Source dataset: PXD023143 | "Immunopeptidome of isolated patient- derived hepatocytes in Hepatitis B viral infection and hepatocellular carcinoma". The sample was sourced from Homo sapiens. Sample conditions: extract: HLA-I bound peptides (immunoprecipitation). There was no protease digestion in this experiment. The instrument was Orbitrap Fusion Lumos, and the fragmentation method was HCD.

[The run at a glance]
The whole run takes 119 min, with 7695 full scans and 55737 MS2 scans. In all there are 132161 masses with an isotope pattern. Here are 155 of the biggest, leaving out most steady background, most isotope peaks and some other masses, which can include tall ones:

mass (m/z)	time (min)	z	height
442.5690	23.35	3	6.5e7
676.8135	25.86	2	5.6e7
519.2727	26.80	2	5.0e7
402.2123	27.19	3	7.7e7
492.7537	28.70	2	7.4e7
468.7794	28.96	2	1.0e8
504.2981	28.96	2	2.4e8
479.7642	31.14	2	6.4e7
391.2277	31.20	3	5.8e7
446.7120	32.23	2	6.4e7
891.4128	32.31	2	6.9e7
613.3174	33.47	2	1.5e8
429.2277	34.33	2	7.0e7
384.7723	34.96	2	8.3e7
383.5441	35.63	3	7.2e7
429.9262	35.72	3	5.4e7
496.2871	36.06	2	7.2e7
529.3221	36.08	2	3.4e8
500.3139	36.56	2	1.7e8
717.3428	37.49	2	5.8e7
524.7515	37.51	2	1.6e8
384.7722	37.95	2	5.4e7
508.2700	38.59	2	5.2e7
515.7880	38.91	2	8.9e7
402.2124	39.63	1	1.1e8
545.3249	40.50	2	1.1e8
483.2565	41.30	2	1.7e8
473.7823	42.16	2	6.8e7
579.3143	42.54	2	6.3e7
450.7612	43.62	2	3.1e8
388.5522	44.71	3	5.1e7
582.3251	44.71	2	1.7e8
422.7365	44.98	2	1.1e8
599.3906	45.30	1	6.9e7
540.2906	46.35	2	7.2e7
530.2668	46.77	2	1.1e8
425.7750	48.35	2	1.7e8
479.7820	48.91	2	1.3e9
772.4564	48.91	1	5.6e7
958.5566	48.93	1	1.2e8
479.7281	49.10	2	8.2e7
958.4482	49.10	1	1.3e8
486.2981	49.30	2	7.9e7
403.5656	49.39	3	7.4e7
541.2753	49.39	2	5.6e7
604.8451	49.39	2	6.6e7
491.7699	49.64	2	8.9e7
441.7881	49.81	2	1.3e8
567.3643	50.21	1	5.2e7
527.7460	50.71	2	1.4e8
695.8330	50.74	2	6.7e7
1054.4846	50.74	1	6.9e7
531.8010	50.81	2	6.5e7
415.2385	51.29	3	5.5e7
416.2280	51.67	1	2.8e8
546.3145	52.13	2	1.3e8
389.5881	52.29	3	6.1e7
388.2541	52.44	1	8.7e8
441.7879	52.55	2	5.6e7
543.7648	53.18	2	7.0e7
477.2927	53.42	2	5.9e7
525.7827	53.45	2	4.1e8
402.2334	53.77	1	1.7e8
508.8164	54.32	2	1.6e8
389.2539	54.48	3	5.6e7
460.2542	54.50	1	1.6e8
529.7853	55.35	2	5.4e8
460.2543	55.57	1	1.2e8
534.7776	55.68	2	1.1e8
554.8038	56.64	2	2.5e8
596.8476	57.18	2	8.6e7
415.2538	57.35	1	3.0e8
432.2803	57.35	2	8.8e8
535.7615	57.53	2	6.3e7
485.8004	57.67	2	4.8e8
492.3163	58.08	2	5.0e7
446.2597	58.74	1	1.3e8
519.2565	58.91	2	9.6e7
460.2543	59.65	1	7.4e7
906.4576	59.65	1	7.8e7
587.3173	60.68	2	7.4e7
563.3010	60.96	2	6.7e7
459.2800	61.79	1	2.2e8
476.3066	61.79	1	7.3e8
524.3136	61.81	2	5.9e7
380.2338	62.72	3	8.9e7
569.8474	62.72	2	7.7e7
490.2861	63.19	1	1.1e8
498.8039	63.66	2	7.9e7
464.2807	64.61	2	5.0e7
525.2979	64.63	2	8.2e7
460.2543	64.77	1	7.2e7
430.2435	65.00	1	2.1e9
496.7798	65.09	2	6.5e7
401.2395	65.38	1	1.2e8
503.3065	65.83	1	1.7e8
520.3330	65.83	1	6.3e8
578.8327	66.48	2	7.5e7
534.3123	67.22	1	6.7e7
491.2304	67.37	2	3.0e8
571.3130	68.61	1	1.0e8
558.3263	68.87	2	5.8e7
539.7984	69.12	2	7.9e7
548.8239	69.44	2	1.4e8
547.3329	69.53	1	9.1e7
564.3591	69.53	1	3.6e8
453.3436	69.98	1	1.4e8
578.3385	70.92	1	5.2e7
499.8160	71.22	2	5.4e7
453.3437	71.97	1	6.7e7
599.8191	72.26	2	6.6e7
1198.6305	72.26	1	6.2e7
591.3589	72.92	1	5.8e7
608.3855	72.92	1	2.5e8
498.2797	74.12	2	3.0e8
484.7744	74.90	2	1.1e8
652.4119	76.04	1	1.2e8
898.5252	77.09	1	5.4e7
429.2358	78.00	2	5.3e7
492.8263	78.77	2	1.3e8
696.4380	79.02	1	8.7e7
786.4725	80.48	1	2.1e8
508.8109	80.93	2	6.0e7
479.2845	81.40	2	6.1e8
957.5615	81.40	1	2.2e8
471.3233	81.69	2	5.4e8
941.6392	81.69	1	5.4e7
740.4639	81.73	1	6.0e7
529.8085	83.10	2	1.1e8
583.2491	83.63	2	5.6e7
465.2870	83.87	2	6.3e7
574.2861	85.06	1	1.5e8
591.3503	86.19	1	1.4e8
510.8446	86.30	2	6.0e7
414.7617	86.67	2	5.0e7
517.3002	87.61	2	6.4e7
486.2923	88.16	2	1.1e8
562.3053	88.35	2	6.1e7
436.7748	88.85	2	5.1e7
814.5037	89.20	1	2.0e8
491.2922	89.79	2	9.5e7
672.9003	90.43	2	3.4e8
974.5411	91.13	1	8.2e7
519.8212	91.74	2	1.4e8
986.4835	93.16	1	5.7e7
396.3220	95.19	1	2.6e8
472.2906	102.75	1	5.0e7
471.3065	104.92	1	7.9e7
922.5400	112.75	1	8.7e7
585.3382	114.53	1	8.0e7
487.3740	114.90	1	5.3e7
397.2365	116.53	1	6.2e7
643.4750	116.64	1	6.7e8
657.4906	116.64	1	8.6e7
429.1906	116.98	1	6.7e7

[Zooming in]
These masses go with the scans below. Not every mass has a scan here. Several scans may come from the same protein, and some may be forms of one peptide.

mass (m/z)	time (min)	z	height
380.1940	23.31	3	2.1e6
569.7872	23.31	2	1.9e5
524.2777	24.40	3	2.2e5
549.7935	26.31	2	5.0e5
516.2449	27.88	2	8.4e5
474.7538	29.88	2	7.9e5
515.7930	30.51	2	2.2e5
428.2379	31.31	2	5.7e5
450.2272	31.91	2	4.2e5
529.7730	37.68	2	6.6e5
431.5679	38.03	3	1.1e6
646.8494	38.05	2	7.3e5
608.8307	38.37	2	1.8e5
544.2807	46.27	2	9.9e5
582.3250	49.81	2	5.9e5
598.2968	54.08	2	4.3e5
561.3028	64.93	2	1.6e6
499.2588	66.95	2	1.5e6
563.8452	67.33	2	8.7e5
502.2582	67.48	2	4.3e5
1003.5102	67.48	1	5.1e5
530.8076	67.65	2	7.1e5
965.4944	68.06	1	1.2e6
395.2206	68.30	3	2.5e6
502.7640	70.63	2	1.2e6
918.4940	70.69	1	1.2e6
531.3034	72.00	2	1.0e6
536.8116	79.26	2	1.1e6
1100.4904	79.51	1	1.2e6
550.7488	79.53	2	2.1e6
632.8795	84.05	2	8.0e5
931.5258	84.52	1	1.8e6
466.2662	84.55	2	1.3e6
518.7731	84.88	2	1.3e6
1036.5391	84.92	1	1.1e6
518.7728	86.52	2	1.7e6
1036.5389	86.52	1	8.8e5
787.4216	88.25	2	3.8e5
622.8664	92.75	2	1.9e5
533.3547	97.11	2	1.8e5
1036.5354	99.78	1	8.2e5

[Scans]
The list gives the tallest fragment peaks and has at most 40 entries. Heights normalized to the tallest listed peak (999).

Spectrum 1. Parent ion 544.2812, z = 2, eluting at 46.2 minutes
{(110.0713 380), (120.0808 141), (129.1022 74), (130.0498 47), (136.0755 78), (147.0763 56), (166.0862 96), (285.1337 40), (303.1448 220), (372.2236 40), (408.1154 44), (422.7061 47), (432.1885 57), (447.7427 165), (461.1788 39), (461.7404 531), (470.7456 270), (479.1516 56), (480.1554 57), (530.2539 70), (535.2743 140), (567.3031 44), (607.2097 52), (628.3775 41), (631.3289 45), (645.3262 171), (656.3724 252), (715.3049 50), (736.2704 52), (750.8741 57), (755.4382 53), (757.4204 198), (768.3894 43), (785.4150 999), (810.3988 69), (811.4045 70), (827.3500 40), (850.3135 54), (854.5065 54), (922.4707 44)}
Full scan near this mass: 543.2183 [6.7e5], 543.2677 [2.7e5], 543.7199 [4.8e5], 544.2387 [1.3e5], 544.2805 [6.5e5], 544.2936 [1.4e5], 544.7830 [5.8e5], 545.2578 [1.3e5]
Ranked matches:
1) RLISGEEHF (90%)
Source protein: DCN1-like protein 5 (DCUN1D5, Q9BTE7)
Peak annotations: 166.09 y1, 303.14 y2, 432.19 y3, 656.37 b6, 785.42 b7, 922.47 b8, 461.74 b8^2+, 285.13 y2-18, 768.39 b7-17, 628.38 a6, 757.42 a7, 535.27 parent-18^2+, 110.07 Imm-H, 120.08 Imm-F

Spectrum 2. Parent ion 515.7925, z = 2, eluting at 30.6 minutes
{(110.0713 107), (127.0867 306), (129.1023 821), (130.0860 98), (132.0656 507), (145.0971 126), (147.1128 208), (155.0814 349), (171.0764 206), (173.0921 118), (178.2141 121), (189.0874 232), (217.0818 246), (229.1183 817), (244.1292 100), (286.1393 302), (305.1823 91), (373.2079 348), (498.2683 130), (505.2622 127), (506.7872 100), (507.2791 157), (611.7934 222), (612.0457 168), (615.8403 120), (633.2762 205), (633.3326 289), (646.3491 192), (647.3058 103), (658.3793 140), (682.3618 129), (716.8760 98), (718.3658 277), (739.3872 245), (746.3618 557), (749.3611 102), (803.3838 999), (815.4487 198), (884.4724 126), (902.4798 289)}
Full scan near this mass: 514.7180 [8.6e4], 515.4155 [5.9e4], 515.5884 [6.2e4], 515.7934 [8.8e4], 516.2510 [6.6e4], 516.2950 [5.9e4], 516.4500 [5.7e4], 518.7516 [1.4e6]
Ranked matches:
1) KSTEVLPEK (99%)
Source protein: Utrophin (UTRN, P46939)
Peak annotations: 147.11 y1, 373.21 y3, 815.45 y7, 902.48 y8, 658.38 b6, 884.47 b8, 129.10 y1-18, 130.09 y1-17, 506.79 parent-18^2+, 507.28 parent-17^2+

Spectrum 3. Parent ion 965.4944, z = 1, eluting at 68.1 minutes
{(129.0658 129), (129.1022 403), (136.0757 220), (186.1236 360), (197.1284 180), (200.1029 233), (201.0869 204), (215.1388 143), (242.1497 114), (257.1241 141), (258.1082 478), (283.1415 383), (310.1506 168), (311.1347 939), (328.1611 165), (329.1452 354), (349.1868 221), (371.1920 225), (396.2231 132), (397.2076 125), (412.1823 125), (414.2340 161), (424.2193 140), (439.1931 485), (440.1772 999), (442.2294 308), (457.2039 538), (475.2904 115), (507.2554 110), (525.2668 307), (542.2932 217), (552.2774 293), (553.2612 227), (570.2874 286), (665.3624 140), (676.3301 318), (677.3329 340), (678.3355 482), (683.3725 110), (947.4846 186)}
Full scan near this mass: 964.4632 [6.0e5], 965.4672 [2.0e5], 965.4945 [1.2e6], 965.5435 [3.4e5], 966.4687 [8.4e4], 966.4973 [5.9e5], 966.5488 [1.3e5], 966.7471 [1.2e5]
Ranked matches:
1) QAGAEILTY (75%)
2) QAQELLYT (20%)
The evidence is split between these peptides.
Source protein: Deaminated glutathione amidase (NIT1, Q86X76), if the peptide is right
Peak annotations (first sequence): 200.10 b2, 257.12 b3, 328.16 b4, 457.20 b5, 570.29 b6, 683.37 b7, 310.15 b4-18, 311.13 b4-17, 439.19 b5-18, 440.18 b5-17, 552.28 b6-18, 553.26 b6-17, 665.36 b7-18, 542.29 a6, 947.48 parent-18, 129.07 internal-AG, 197.13 internal-LT-18, 201.09 internal-AE, 215.14 internal-LT, 258.11 internal-GAE, 329.15 internal-AGAE, 371.19 internal-GAEI, 136.08 Imm-Y

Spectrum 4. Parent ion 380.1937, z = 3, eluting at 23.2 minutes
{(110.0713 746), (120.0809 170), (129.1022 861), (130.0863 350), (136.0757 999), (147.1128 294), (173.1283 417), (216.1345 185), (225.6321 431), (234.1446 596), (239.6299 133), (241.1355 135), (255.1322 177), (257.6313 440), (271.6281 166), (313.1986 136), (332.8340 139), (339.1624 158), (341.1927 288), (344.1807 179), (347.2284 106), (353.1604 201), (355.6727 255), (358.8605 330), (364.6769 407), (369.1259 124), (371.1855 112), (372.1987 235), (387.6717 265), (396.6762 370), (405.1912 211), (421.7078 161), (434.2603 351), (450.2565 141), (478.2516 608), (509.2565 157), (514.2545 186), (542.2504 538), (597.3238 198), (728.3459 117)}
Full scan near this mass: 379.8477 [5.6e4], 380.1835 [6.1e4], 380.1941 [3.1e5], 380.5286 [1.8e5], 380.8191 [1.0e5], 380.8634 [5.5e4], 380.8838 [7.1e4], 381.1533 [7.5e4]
Ranked matches:
1) RTM(ox)HYSISK (99%)
Source protein: Vascular endothelial growth factor receptor 1 (FLT1, P17948)
Peak annotations: 147.11 y1, 234.14 y2, 347.23 y3, 434.26 y4, 597.32 y5, 405.19 b3, 542.25 b4, 271.63 b4^2+, 353.16 b5^2+, 396.68 b6^2+, 129.10 y1-18, 130.09 y1-17, 216.13 y2-18, 341.19 b3-64, 478.25 b4-64, 728.35 b6-64, 387.67 b6-18^2+, 514.25 a4, 358.86 parent-64^3+, 110.07 Imm-H, 136.08 Imm-Y

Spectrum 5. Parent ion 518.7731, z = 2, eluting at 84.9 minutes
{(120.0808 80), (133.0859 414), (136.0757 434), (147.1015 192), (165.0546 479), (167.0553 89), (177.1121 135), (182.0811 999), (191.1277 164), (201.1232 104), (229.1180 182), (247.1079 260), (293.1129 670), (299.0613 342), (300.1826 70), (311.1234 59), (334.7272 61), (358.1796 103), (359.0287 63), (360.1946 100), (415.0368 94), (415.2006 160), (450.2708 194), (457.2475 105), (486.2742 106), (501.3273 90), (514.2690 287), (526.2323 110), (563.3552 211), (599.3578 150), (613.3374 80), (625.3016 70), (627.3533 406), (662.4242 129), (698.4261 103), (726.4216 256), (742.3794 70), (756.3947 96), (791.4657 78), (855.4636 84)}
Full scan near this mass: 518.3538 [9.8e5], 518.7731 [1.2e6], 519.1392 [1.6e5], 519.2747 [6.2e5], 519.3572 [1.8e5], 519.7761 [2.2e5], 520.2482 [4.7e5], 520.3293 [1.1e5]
Ranked matches:
1) GPLM(ox)VIVEY (99%)
Source protein: Vascular endothelial growth factor receptor 1 (FLT1, P17948)
Peak annotations: 182.08 y1, 311.12 y2, 415.20 b4, 514.27 b5, 627.35 b6, 726.42 b7, 855.46 b8, 293.11 y2-18, 450.27 b5-64, 563.36 b6-64, 662.42 b7-64, 791.47 b8-64, 486.27 a5, 599.36 a6, 698.43 a7, 201.12 internal-VE-28, 229.12 internal-VE, 358.18 internal-PLM(ox), 360.19 internal-LM(ox)V, 457.25 internal-PLM(ox)V, 136.08 Imm-Y

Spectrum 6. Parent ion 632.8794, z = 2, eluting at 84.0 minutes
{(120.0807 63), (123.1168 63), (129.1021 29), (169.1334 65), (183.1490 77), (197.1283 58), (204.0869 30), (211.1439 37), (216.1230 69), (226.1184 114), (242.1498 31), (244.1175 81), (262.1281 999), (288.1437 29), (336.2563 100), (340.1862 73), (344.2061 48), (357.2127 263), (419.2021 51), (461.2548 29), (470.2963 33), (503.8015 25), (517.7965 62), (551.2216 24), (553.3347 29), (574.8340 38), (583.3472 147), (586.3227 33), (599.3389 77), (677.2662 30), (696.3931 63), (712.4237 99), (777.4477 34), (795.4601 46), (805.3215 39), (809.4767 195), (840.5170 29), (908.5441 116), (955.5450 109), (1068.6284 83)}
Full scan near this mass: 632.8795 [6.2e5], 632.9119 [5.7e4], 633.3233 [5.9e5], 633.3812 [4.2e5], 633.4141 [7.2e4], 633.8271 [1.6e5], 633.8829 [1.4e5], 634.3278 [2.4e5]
Ranked matches:
1) VPLDEKLLPQL (98%)
Source protein: Arylsulfatase B (ARSB, P15848)
Peak annotations: 357.21 y3, 470.30 y4, 840.52 y7, 955.55 y8, 1068.63 y9, 583.35 y10^2+, 197.13 b2, 795.46 b7, 908.54 b8, 242.15 y2-18, 340.19 y3-17, 574.83 y10-17^2+, 777.45 b7-18, 169.13 a2, 696.39 internal-PLDEKL

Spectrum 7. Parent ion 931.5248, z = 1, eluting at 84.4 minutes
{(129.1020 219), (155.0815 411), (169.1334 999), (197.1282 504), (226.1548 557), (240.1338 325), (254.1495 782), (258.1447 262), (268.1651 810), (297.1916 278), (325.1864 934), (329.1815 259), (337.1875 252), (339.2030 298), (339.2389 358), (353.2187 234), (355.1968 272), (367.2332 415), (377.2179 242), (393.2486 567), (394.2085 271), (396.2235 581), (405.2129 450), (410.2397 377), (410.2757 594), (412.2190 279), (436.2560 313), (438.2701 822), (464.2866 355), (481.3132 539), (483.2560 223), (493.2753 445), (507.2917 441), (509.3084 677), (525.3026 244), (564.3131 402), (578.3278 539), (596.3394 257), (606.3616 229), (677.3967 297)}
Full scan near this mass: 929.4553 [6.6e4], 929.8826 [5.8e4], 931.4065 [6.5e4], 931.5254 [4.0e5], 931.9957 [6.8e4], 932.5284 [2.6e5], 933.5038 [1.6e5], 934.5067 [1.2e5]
Ranked matches:
1) ALGPVASVAF (90%)
Source protein: Lysosomal acid lipase/cholesteryl ester hydrolase (LIPA, P38571)
Peak annotations: 339.20 b4, 438.27 b5, 509.31 b6, 596.34 b7, 405.21 y4-18, 578.33 b7-18, 677.40 b8-18, 410.28 a5, 481.31 a6

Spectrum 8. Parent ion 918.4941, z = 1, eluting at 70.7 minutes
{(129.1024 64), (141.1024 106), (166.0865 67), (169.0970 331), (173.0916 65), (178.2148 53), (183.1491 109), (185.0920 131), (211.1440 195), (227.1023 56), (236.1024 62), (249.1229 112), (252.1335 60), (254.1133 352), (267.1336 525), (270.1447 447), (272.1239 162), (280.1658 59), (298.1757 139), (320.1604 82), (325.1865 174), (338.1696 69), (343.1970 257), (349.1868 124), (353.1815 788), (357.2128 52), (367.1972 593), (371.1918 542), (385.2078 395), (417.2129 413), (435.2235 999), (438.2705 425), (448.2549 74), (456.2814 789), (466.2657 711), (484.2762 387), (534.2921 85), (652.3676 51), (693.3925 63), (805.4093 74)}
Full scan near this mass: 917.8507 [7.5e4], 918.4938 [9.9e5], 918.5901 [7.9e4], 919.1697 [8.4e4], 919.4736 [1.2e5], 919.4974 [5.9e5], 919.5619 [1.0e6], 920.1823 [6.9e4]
Ranked matches:
1) IPSSVPATF (99%)
Source protein: AP-2 complex subunit beta (AP2B1, P63010)
Peak annotations: 166.09 y1, 267.13 y2, 338.17 y3, 435.22 y4, 534.29 y5, 805.41 y8, 211.14 b2, 298.18 b3, 385.21 b4, 484.28 b5, 652.37 b7, 249.12 y2-18, 320.16 y3-18, 417.21 y4-18, 367.20 b4-18, 466.27 b5-18, 183.15 a2, 357.21 a4, 456.28 a5, 141.10 internal-PA-28, 169.10 internal-PA, 173.09 internal-AT, 185.09 internal-PS, 252.13 internal-PAT-18, 254.11 internal-PSS-18, 270.14 internal-PAT, 272.12 internal-PSS, 371.19 internal-PSSV

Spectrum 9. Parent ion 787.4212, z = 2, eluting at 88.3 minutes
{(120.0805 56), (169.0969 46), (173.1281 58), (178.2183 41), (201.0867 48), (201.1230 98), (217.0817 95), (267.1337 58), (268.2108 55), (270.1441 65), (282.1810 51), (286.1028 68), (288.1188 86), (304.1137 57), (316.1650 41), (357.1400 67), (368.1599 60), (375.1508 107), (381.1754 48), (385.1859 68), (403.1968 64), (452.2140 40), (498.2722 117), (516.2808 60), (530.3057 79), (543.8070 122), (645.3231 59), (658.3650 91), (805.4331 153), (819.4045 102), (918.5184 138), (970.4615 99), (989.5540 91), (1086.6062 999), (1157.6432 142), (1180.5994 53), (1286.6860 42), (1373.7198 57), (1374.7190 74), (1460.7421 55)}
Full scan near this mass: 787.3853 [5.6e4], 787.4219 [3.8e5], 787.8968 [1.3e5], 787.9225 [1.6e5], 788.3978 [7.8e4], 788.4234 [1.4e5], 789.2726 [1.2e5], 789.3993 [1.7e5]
Ranked matches: unassigned

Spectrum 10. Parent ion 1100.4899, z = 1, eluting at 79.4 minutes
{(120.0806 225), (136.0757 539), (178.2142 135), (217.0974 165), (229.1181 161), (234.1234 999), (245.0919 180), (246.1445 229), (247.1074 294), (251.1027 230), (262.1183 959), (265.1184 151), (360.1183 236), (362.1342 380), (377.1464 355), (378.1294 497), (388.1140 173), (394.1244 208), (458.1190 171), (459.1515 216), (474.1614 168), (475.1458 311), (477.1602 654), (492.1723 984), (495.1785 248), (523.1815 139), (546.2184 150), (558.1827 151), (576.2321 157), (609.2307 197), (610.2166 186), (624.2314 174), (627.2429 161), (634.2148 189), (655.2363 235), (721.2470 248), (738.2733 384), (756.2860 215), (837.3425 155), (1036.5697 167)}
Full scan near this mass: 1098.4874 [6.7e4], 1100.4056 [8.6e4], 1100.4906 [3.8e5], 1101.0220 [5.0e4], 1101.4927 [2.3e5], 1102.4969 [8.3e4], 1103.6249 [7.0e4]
Ranked matches:
1) NFDDYTVNL (99%)
Source protein: Glutamine--fructose-6-phosphate aminotransferase [isomerizing] 1 (GFPT1, Q06210)
Peak annotations: 246.14 y2, 262.12 b2, 377.15 b3, 492.17 b4, 655.24 b5, 756.29 b6, 474.16 b4-18, 475.15 b4-17, 738.27 b6-18, 837.34 b7-18, 234.12 a2, 627.24 a5, 247.11 internal-YT-18, 265.12 internal-YT, 378.13 internal-FDD, 394.12 internal-DDY, 120.08 Imm-F, 136.08 Imm-Y

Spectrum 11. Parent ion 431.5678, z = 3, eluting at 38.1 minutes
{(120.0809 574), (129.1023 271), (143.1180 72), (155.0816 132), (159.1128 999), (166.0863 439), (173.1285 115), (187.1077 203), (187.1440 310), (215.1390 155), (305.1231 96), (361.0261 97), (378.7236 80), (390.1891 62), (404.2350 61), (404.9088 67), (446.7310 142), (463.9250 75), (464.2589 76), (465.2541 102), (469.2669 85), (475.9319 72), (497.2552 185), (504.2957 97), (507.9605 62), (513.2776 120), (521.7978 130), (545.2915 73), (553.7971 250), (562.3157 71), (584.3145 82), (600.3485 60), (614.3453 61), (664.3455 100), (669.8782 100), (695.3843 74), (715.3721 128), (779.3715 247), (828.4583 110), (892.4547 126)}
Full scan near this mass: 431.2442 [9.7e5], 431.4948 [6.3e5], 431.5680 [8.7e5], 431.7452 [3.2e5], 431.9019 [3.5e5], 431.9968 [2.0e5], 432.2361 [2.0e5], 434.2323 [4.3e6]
Ranked matches:
1) SVLTIDKM(ox)QNK (99%)
Source protein: Vascular endothelial growth factor receptor 1 (FLT1, P17948)
Peak annotations: 664.35 y5, 779.37 y6, 390.19 y6^2+, 892.45 y7, 446.73 y7^2+, 497.26 y8^2+, 553.80 y9^2+, 187.11 b2, 129.10 y1-18, 600.35 y5-64, 715.37 y6-64, 828.46 y7-64, 465.25 y8-64^2+, 521.80 y9-64^2+, 159.11 a2

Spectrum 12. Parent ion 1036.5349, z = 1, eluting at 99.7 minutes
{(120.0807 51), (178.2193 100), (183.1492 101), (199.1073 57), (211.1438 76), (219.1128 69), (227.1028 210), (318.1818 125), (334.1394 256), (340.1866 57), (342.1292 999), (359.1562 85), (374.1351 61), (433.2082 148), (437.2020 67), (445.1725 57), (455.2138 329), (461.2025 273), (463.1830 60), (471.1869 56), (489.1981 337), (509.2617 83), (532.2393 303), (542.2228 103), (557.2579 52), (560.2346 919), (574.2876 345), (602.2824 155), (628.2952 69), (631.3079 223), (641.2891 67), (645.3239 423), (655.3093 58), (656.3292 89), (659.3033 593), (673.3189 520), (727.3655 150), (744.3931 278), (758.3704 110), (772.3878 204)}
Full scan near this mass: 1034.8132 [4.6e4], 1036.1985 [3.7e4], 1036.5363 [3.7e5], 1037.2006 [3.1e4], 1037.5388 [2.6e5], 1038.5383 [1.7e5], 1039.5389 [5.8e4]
Ranked matches:
1) LPEDFAVVF (99%)
Source protein: DnaJ homolog subfamily C member 13 (DNAJC13, O75165)
Peak annotations: 211.14 b2, 340.19 b3, 455.21 b4, 602.28 b5, 673.32 b6, 772.39 b7, 437.20 b4-18, 655.31 b6-18, 183.15 a2, 574.29 a5, 645.32 a6, 744.39 a7, 120.08 Imm-F

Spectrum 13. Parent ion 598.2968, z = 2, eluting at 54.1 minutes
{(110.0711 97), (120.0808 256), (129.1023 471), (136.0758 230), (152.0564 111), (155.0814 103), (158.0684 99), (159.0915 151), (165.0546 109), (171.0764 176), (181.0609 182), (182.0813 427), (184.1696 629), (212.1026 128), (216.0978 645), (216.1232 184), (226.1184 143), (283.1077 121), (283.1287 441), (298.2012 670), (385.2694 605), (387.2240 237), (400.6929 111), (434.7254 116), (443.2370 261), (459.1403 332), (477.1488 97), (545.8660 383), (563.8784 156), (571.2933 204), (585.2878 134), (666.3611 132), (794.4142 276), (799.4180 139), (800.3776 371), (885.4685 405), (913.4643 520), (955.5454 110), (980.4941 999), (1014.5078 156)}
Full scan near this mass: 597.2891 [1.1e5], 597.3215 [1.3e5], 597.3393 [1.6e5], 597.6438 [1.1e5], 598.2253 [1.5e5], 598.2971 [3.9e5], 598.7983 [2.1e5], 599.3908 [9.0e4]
Ranked matches:
1) SQWQRNITY (99%)
Source protein: Cathepsin S (CTSS, P25774)
Peak annotations: 182.08 y1, 283.13 y2, 666.36 y5, 794.41 y6, 980.49 y7, 216.10 b2, 800.38 b6, 400.69 b6^2+, 913.46 b7, 1014.51 b8, 885.47 a7, 585.29 internal-WQRN, 136.08 Imm-Y, 159.09 Imm-W

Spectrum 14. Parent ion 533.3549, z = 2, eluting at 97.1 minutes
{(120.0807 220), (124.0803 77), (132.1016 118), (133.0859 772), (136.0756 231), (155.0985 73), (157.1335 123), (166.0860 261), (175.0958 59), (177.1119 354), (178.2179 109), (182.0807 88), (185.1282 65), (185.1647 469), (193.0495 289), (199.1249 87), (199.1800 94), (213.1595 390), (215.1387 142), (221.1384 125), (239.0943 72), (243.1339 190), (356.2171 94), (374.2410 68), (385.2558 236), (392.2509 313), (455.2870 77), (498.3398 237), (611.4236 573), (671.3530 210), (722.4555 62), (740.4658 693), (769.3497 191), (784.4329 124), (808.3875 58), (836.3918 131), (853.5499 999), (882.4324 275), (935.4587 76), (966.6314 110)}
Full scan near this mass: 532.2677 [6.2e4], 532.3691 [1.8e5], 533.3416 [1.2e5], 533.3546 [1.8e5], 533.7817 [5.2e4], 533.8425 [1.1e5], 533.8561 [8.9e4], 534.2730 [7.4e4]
Ranked matches:
1) VLLELLPRL (99%)
Source protein: Acetylcholine receptor subunit epsilon (CHRNE, Q04844)
Peak annotations: 132.10 y1, 385.26 y3, 498.34 y4, 611.42 y5, 740.47 y6, 853.55 y7, 966.63 y8, 213.16 b2, 455.29 b4, 722.46 y6-18, 185.16 a2, 215.14 internal-LE-28, 243.13 internal-LE, 356.22 internal-LLE

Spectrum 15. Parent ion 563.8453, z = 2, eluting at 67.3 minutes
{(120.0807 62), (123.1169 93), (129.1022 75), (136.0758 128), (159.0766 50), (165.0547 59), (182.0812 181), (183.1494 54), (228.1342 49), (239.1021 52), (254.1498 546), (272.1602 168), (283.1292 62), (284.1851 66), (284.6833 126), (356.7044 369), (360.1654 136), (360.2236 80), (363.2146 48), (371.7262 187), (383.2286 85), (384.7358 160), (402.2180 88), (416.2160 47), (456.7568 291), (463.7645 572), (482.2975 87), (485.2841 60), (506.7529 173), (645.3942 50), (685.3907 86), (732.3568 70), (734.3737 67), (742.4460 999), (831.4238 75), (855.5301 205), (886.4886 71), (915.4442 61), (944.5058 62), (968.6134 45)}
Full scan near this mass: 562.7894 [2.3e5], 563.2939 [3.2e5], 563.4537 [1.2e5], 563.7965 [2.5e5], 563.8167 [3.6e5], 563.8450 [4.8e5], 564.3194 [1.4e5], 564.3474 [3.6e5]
Ranked matches:
1) ASILPTAIVNK (99%)
Source protein: Zinc finger protein ZFPM2 (ZFPM2, Q8WW38)
Peak annotations: 360.22 y3, 645.39 y6, 742.45 y7, 371.73 y7^2+, 855.53 y8, 968.61 y9, 159.08 b2, 272.16 b3, 482.30 b5, 129.10 y1-18, 363.21 y7-17^2+, 254.15 b3-18, 383.23 internal-LPTA

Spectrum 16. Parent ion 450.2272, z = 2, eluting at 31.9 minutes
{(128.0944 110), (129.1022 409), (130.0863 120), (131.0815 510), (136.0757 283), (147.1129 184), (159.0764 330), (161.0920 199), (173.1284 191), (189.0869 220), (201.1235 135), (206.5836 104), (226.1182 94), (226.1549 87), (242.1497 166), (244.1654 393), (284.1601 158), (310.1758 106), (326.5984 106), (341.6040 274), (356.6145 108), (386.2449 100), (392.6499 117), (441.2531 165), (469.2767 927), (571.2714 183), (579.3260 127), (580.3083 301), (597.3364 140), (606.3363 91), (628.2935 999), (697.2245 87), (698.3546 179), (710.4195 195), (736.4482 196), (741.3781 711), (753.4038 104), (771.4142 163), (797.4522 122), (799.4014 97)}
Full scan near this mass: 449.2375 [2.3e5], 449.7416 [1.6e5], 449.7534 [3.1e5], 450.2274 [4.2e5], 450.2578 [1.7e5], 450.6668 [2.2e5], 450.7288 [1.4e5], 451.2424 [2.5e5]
Ranked matches:
1) SALGSSSYK (99%)
Source protein: Probable RNA-binding protein 19 (RBM19, Q9Y4C8)
Peak annotations: 147.11 y1, 310.18 y2, 571.27 y5, 628.29 y6, 741.38 y7, 159.08 b2, 129.10 y1-18, 130.09 y1-17, 131.08 a2, 244.17 a3, 242.15 internal-ALG, 136.08 Imm-Y
Likely also present: TSIQPGAPK (2+, m/z 449.75): 189.09 b2, 469.28 y5, 597.34 y6, 710.42 y7, 797.45 y8

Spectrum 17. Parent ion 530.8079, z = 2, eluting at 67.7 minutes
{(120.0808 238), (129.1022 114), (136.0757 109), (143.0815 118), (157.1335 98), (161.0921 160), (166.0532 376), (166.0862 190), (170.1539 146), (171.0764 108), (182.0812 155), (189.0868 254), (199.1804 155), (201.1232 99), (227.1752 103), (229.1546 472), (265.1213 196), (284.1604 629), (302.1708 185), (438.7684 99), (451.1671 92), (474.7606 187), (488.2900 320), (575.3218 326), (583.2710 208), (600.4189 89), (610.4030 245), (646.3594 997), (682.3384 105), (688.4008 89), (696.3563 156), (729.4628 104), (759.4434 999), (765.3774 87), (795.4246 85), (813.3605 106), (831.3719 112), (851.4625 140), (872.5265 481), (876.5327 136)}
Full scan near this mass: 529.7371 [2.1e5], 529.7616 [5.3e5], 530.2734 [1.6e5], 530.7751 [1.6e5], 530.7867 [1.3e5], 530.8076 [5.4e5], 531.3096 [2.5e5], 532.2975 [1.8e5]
Ranked matches:
1) STLLASPMLK (99%)
Source protein: Vascular endothelial growth factor receptor 1 (FLT1, P17948)
Peak annotations: 488.29 y4, 575.32 y5, 646.36 y6, 759.44 y7, 872.53 y8, 189.09 b2, 302.17 b3, 129.10 y1-18, 171.08 b2-18, 284.16 b3-18, 161.09 a2, 199.18 internal-LL-28, 227.18 internal-LL

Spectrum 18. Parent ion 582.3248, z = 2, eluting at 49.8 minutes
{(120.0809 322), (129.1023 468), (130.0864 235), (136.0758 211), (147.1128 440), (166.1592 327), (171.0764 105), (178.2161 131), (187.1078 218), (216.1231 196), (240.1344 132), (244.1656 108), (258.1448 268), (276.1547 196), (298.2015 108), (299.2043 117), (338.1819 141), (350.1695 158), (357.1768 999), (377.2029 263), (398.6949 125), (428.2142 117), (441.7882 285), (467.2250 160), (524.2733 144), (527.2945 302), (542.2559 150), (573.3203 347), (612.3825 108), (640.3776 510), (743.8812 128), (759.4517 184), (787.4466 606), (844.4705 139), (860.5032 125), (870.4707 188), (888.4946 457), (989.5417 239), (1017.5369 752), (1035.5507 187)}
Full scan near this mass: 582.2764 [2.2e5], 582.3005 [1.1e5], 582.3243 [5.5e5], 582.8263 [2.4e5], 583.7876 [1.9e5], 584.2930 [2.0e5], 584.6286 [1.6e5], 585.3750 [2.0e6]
Ranked matches:
1) RLQEIFTEK (99%)
Source protein: Syntaxin-18 (STX18, Q9P2W9)
Peak annotations: 147.11 y1, 276.15 y2, 377.20 y3, 524.27 y4, 527.29 b4, 640.38 b5, 787.45 b6, 888.49 b7, 1017.54 b8, 129.10 y1-18, 130.09 y1-17, 258.14 y2-18, 612.38 a5, 759.45 a6, 860.50 a7, 989.54 a8, 573.32 parent-18^2+, 120.08 Imm-F

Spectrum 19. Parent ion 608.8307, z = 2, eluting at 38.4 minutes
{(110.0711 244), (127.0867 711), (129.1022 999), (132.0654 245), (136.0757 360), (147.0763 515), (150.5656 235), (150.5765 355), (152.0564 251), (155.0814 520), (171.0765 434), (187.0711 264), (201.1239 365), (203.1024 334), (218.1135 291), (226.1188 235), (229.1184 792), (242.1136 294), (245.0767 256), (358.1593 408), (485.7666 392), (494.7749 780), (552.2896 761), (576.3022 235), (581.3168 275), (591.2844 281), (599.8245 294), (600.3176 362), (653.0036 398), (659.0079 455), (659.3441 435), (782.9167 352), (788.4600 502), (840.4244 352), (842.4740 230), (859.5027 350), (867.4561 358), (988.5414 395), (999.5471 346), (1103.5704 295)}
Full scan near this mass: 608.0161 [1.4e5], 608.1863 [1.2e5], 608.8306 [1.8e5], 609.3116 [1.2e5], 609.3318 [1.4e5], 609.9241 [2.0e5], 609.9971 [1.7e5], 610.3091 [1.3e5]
Ranked matches:
1) IDEASKKLNAQ (99%)
Source protein: Apolipoprotein A-I (APOA1, P15497, Bos taurus), a common contaminant
Peak annotations: 147.08 y1, 218.11 y2, 788.46 y7, 859.50 y8, 988.54 y9, 494.77 y9^2+, 1103.57 y10, 552.29 y10^2+, 229.12 b2, 358.16 b3, 999.55 b9, 842.47 y8-17, 485.77 y9-18^2+, 201.12 a2, 599.82 parent-18^2+, 600.32 parent-17^2+, 245.08 internal-DE

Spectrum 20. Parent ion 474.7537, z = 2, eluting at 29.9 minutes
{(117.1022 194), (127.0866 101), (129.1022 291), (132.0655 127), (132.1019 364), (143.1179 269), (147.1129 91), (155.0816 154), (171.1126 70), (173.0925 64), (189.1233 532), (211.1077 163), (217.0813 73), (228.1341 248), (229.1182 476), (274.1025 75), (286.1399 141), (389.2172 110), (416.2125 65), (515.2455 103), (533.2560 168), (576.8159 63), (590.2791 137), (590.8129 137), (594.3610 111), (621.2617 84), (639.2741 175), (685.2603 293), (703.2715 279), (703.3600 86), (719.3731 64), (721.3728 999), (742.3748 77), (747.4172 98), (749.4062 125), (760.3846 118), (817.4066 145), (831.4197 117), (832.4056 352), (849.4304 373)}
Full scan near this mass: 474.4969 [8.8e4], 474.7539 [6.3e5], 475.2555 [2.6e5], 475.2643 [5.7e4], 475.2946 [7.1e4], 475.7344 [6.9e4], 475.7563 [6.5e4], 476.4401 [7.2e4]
Ranked matches:
1) VQKSTSEGL (99%)
Source protein: Utrophin (UTRN, P46939)
Peak annotations: 132.10 y1, 189.12 y2, 721.37 y7, 849.43 y8, 228.13 b2, 760.38 b7, 817.41 b8, 171.11 y2-18, 703.36 y7-18, 831.42 y8-18, 832.41 y8-17, 416.21 y8-18^2+, 211.11 b2-17, 742.37 b7-18, 217.08 internal-SE, 274.10 internal-SEG

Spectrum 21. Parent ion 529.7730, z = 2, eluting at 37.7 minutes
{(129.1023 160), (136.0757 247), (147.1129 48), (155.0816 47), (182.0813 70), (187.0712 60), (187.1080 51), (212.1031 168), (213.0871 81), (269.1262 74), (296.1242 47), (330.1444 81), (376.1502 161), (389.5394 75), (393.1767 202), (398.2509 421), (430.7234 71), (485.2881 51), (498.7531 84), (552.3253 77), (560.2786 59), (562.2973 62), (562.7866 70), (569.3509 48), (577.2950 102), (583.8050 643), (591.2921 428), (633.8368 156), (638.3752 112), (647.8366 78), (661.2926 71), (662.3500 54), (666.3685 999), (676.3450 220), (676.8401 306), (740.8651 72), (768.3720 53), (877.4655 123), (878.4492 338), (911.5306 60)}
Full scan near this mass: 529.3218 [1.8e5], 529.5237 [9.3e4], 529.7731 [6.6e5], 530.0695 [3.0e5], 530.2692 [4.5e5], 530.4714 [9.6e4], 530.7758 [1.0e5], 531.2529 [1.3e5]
Ranked matches:
1) RIQPGNPNY (99%)
Source protein: AP-2 complex subunit beta (AP2B1, P63010)
Peak annotations: 182.08 y1, 296.12 y2, 393.18 y3, 661.29 y6, 398.25 b3, 552.33 b5, 666.37 b6, 877.47 b8, 376.15 y3-17, 430.72 b8-17^2+, 638.38 a6, 269.13 internal-PGN, 136.08 Imm-Y

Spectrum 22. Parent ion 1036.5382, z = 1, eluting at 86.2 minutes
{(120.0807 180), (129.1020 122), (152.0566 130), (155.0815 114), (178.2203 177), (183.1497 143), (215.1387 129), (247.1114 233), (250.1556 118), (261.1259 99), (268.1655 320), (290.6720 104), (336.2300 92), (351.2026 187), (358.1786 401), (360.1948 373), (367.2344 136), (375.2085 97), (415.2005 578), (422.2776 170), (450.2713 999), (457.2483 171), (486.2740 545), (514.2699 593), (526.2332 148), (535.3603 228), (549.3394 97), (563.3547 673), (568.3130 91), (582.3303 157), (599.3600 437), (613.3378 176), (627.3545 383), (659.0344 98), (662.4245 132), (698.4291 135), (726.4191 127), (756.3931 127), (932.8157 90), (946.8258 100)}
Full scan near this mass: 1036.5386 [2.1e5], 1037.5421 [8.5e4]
The same neutral mass as scan 5, in a different charge state. The peaks in common include that scan's b4, b5, b6 and b7.
Ranked matches:
1) GPLM(ox)VIVEY (99%)
Source protein: Vascular endothelial growth factor receptor 1 (FLT1, P17948)
Peak annotations: 155.08 b2, 268.17 b3, 415.20 b4, 514.27 b5, 627.35 b6, 726.42 b7, 351.20 b4-64, 450.27 b5-64, 563.35 b6-64, 662.42 b7-64, 486.27 a5, 599.36 a6, 698.43 a7, 358.18 internal-PLM(ox), 360.19 internal-LM(ox)V, 457.25 internal-PLM(ox)V

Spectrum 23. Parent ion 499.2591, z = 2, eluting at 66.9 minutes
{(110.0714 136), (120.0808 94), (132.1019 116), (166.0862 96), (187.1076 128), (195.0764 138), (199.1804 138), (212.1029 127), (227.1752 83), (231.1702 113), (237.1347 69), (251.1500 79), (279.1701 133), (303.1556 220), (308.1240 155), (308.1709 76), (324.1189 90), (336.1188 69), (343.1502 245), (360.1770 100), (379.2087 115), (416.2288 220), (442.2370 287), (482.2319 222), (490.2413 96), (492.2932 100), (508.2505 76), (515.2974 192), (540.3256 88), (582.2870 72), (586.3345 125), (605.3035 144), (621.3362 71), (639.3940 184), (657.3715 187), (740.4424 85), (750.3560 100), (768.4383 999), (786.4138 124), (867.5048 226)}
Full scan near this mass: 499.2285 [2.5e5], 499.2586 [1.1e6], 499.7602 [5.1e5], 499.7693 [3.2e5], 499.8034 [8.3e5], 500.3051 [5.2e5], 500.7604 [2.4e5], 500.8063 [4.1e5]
Ranked matches:
1) NPEAAVHIF (99%)
Source protein: DnaJ homolog subfamily C member 13 (DNAJC13, O75165)
Peak annotations: 166.09 y1, 279.17 y2, 416.23 y3, 515.30 y4, 586.33 y5, 657.37 y6, 786.41 y7, 442.24 y8^2+, 212.10 b2, 582.29 b6, 360.18 b7^2+, 195.08 b2-17, 324.12 b3-17, 308.17 internal-AVH, 379.21 internal-AAVH, 605.30 internal-PEAAVH, 110.07 Imm-H, 120.08 Imm-F
Likely also present: AQRALVEVL (2+, m/z 499.80): 132.10 y1, 231.17 y2, 540.33 b5, 639.39 b6, 768.44 b7, 867.50 b8

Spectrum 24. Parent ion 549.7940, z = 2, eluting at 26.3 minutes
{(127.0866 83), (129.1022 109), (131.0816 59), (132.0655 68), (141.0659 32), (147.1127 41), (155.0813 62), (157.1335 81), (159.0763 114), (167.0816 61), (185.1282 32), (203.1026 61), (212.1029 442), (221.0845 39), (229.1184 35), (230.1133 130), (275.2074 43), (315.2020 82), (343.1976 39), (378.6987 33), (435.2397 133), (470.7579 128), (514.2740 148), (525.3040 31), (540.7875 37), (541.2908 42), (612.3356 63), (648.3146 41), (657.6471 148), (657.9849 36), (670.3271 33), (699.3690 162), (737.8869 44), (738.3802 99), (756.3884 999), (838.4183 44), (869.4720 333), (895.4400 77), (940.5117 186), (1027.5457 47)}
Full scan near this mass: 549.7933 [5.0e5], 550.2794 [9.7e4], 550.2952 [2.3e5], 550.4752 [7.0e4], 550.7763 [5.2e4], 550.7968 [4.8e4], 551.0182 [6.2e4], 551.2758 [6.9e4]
Ranked matches:
1) ASALGSSSYKK (99%)
Source protein: Probable RNA-binding protein 19 (RBM19, Q9Y4C8)
Peak annotations: 147.11 y1, 275.21 y2, 525.30 y4, 612.34 y5, 699.37 y6, 756.39 y7, 378.70 y7^2+, 869.47 y8, 435.24 y8^2+, 940.51 y9, 470.76 y9^2+, 1027.55 y10, 514.27 y10^2+, 159.08 b2, 230.11 b3, 343.20 b4, 129.10 y1-18, 738.38 y7-18, 141.07 b2-18, 212.10 b3-18, 131.08 a2, 315.20 a4, 540.79 parent-18^2+, 157.13 internal-AL-28, 185.13 internal-AL, 541.29 parent-18^2+ M+1

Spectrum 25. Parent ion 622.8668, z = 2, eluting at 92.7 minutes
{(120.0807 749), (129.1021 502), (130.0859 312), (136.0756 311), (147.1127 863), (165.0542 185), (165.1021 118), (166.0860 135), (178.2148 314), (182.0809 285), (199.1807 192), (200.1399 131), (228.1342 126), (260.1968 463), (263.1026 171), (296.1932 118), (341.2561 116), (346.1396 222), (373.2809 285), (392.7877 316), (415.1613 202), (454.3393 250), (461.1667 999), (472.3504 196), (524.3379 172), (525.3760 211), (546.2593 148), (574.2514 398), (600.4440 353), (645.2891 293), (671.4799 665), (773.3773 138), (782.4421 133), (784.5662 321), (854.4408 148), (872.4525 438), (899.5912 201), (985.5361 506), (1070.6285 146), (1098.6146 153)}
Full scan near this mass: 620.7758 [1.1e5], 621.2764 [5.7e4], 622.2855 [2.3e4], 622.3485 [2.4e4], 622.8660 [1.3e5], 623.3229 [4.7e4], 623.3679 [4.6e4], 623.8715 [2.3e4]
Ranked matches:
1) (pyro)-QSFDLAKVLLK (99%)
Source protein: Sister chromatid cohesion protein PDS5 homolog A (PDS5A, Q29RF7)
Peak annotations: 147.11 y1, 260.20 y2, 373.28 y3, 472.35 y4, 600.44 y5, 671.48 y6, 784.57 y7, 392.79 y7^2+, 899.59 y8, 346.14 b3, 461.17 b4, 574.25 b5, 645.29 b6, 773.38 b7, 872.45 b8, 985.54 b9, 1098.61 b10, 129.10 y1-18, 130.09 y1-17, 454.34 y4-18, 854.44 b8-18, 546.26 a5, 1070.63 a10, 200.14 internal-AK, 263.10 internal-FD, 341.26 internal-KVL, 120.08 Imm-F

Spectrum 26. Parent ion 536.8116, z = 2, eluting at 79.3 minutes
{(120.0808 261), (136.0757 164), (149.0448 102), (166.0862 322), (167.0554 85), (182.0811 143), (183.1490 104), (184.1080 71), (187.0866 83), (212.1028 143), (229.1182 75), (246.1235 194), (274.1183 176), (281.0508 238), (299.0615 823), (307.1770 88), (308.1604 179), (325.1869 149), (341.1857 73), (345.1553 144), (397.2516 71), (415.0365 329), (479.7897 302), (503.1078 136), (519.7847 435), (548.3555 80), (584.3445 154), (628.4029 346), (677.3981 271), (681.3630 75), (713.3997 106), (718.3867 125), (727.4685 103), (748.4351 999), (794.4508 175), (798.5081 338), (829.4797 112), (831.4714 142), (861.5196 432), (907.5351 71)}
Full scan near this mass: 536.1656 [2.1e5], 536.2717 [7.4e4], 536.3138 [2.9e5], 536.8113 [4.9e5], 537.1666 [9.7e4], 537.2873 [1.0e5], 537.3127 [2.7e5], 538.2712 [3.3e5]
Ranked matches:
1) NPLAERIIF (99%)
Source protein: Receptor activity-modifying protein 2 (RAMP2, O60895)
Peak annotations: 166.09 y1, 548.36 y4, 677.40 y5, 748.44 y6, 861.52 y7, 479.79 y8^2+, 212.10 b2, 325.19 b3, 681.36 b6, 341.19 b6^2+, 794.45 b7, 907.54 b8, 307.18 b3-18, 308.16 b3-17, 184.11 a2, 120.08 Imm-F

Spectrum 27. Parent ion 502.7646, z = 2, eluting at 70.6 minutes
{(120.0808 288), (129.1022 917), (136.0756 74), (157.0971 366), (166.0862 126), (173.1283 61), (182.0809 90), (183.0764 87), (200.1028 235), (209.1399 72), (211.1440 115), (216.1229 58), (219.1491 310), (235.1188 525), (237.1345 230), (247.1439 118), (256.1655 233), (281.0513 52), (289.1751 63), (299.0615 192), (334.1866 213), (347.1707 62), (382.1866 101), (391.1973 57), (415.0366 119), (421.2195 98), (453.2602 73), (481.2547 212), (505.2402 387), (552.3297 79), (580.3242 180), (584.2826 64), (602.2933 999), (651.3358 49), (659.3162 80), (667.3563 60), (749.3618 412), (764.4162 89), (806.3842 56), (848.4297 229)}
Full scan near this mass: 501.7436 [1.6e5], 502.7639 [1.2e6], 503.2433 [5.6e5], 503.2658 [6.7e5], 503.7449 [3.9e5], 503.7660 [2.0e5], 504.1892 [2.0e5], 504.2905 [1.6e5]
Ranked matches:
1) GVVFPHVSY (99%)
Source protein: HEAT repeat-containing protein 5B (HEATR5B, Q9P2D3)
Peak annotations: 182.08 y1, 505.24 y4, 602.29 y5, 749.36 y6, 848.43 y7, 157.10 b2, 256.17 b3, 584.28 y5-18, 129.10 a2, 209.14 internal-HV-28, 219.15 internal-VF-28, 235.12 internal-PH, 237.13 internal-HV, 247.14 internal-VF, 334.19 internal-PHV, 382.19 internal-FPH, 421.22 internal-PHVS, 481.25 internal-VFPH, 120.08 Imm-F, 136.08 Imm-Y

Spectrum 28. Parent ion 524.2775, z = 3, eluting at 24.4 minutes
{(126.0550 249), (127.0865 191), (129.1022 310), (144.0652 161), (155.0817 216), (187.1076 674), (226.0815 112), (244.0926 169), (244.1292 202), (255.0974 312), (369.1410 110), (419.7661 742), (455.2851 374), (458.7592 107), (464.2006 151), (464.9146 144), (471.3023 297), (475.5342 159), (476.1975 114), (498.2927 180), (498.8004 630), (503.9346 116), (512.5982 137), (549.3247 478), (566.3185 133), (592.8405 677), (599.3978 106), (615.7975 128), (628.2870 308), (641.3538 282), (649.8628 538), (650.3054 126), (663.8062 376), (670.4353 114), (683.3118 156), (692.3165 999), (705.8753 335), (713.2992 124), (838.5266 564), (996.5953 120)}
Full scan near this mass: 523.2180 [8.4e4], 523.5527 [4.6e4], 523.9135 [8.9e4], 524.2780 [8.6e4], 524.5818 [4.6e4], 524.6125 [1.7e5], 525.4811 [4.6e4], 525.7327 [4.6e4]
Ranked matches:
1) (ac)-TENSTSAPAAKPKRA (99%)
Source protein: Histone H1.0 (H1-0, P07305)
Peak annotations: 471.30 y4, 599.40 y5, 670.44 y6, 838.53 y8, 419.77 y8^2+, 455.29 y9^2+, 996.60 y10, 498.80 y10^2+, 549.32 y11^2+, 592.84 y12^2+, 649.86 y13^2+, 144.07 b1, 641.35 y13-17^2+, 705.88 y14-17^2+, 255.10 b2-18, 369.14 b3-18, 226.08 internal-EN-18, 244.09 internal-EN

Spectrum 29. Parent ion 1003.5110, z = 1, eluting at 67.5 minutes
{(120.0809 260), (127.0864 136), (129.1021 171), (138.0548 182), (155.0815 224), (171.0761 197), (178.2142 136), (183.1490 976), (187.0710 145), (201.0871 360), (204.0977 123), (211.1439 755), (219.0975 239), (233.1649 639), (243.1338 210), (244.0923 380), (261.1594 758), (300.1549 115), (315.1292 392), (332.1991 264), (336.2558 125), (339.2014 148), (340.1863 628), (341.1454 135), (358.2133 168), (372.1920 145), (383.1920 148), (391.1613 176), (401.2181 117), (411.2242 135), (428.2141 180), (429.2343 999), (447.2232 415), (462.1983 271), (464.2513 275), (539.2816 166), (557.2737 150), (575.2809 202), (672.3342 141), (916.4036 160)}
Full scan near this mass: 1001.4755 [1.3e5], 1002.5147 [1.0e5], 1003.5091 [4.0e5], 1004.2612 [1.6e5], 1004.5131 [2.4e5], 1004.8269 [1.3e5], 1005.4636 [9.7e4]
Ranked matches:
1) FLADQPIEA (99%)
Source protein: Utrophin (UTRN, P46939)
Peak annotations: 219.10 y2, 429.23 y4, 261.16 b2, 332.20 b3, 447.22 b4, 575.28 b5, 672.33 b6, 201.09 y2-18, 411.22 y4-18, 539.28 y5-18, 557.27 b5-18, 233.16 a2, 300.15 internal-LAD, 315.13 internal-ADQ, 339.20 internal-QPI, 340.19 internal-PIE, 341.15 internal-DQP, 428.21 internal-LADQ, 120.08 Imm-F

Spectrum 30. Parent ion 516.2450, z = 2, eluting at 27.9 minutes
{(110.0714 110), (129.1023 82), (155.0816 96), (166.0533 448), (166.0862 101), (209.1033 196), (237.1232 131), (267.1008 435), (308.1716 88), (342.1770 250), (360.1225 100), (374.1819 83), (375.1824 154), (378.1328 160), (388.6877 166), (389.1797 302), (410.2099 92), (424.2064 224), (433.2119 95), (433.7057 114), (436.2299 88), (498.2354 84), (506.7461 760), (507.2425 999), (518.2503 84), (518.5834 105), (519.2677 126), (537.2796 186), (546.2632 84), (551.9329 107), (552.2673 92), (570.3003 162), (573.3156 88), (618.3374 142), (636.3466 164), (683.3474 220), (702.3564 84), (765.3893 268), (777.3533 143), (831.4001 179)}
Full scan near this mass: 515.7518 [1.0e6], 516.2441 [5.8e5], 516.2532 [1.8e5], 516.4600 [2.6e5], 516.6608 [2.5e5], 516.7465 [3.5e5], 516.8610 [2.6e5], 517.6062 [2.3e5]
Ranked matches:
1) HAVQTVETM(ox) (99%)
Source protein: Gem-associated protein 6 (GEMIN6, Q8WXD5)
Peak annotations: 166.05 y1, 267.10 y2, 209.10 b2, 308.17 b3, 436.23 b4, 537.28 b5, 636.35 b6, 765.39 b7, 378.13 y3-18, 519.27 b5-18, 618.34 b6-18, 507.24 parent-18^2+, 110.07 Imm-H
Likely also present: QAEEKAHAF (2+, m/z 515.75): 166.09 y1, 237.12 y2, 374.18 y3, 573.32 y5, 702.36 y6, 831.40 y7

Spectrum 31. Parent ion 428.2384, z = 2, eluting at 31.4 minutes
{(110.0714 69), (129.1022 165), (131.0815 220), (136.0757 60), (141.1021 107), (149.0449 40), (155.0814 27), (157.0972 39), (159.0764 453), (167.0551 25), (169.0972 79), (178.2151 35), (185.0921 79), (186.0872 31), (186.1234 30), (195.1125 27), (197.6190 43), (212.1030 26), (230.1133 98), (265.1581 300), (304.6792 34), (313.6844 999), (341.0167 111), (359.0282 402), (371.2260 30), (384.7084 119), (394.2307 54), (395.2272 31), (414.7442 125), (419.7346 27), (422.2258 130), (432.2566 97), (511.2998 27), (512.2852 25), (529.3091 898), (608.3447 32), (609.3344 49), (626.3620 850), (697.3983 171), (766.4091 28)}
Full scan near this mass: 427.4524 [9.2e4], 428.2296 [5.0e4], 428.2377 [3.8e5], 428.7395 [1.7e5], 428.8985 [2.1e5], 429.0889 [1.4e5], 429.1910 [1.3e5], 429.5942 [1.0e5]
Ranked matches:
1) SAAPPTVGR (99%)
Source protein: Plexin-B1 (PLXNB1, O43157)
Peak annotations: 432.26 y4, 529.31 y5, 265.16 y5^2+, 626.36 y6, 313.68 y6^2+, 697.40 y7, 159.08 b2, 230.11 b3, 511.30 y5-18, 512.29 y5-17, 609.33 y6-17, 304.68 y6-18^2+, 212.10 b3-18, 131.08 a2, 129.10 internal-VG-28, 141.10 internal-AP-28, 157.10 internal-VG, 169.10 internal-AP, 195.11 internal-PP, 395.23 internal-PPTV

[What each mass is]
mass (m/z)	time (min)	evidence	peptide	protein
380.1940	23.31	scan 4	RTM(ox)HYSISK	FLT1
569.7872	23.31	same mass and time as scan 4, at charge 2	RTM(ox)HYSISK	FLT1
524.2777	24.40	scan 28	(ac)-TENSTSAPAAKPKRA	H1-0
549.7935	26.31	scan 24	ASALGSSSYKK	RBM19
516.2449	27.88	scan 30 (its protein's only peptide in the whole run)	HAVQTVETM(ox)	GEMIN6 (rests on one peptide)
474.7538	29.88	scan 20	VQKSTSEGL	UTRN
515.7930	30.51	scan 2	KSTEVLPEK	UTRN
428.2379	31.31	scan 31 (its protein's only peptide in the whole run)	SAAPPTVGR	PLXNB1 (rests on one peptide)
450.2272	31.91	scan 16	SALGSSSYK	RBM19
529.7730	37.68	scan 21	RIQPGNPNY	AP2B1
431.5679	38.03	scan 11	SVLTIDKM(ox)QNK	FLT1
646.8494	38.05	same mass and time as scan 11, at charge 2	SVLTIDKM(ox)QNK	FLT1
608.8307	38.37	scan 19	IDEASKKLNAQ	APOA1 of Bos taurus, a contaminant
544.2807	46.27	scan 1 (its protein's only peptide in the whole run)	RLISGEEHF	DCUN1D5 (rests on one peptide)
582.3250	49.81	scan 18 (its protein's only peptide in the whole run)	RLQEIFTEK	STX18 (rests on one peptide)
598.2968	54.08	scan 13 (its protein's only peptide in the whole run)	SQWQRNITY	CTSS (rests on one peptide)
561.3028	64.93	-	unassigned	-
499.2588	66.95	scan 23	NPEAAVHIF	DNAJC13
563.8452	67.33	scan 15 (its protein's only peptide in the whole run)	ASILPTAIVNK	ZFPM2 (rests on one peptide)
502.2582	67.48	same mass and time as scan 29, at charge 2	FLADQPIEA	UTRN
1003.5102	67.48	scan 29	FLADQPIEA	UTRN
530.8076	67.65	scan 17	STLLASPMLK	FLT1
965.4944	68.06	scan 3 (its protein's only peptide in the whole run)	QAGAEILTY (uncertain)	NIT1, if the peptide is right (rests on one peptide)
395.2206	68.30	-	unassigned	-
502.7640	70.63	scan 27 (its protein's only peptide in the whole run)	GVVFPHVSY	HEATR5B (rests on one peptide)
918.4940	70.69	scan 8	IPSSVPATF	AP2B1
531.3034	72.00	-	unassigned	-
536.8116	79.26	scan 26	NPLAERIIF	RAMP2
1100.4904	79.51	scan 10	NFDDYTVNL	GFPT1
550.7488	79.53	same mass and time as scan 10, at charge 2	NFDDYTVNL	GFPT1
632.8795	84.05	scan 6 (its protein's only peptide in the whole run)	VPLDEKLLPQL	ARSB (rests on one peptide)
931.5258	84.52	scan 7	ALGPVASVAF	LIPA
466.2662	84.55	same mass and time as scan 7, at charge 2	ALGPVASVAF	LIPA
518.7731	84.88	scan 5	GPLM(ox)VIVEY	FLT1
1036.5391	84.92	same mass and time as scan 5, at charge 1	GPLM(ox)VIVEY	FLT1
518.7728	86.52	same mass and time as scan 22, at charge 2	GPLM(ox)VIVEY	FLT1
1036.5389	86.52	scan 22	GPLM(ox)VIVEY	FLT1
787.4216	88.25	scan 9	unassigned	-
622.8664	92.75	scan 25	(pyro)-QSFDLAKVLLK	PDS5A
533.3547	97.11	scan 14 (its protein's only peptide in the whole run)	VLLELLPRL	CHRNE (rests on one peptide)
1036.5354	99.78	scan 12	LPEDFAVVF	DNAJC13

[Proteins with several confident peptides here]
- Scans 2, 20 and 29: 3 peptides of Utrophin (UTRN, P46939). These scans cover residues 1257-1265, 1568-1576 and 2626-2634 of its 3433 residues.
- Scans 4, 5, 11, 17 and 22: 4 peptides of Vascular endothelial growth factor receptor 1 (FLT1, P17948). These scans cover residues 294-304, 598-606, 903-911 and 1247-1256 of its 1338 residues.
- Scans 8 and 21: 2 peptides of AP-2 complex subunit beta (AP2B1, P63010). These scans cover residues 669-677 and 904-912 of its 937 residues.
- Scans 12 and 23: 2 peptides of DnaJ homolog subfamily C member 13 (DNAJC13, O75165). These scans cover residues 1911-1919 and 1963-1971 of its 2243 residues.
- Scans 16 and 24: 2 peptides of Probable RNA-binding protein 19 (RBM19, Q9Y4C8). These scans cover residues 488-498 of its 960 residues.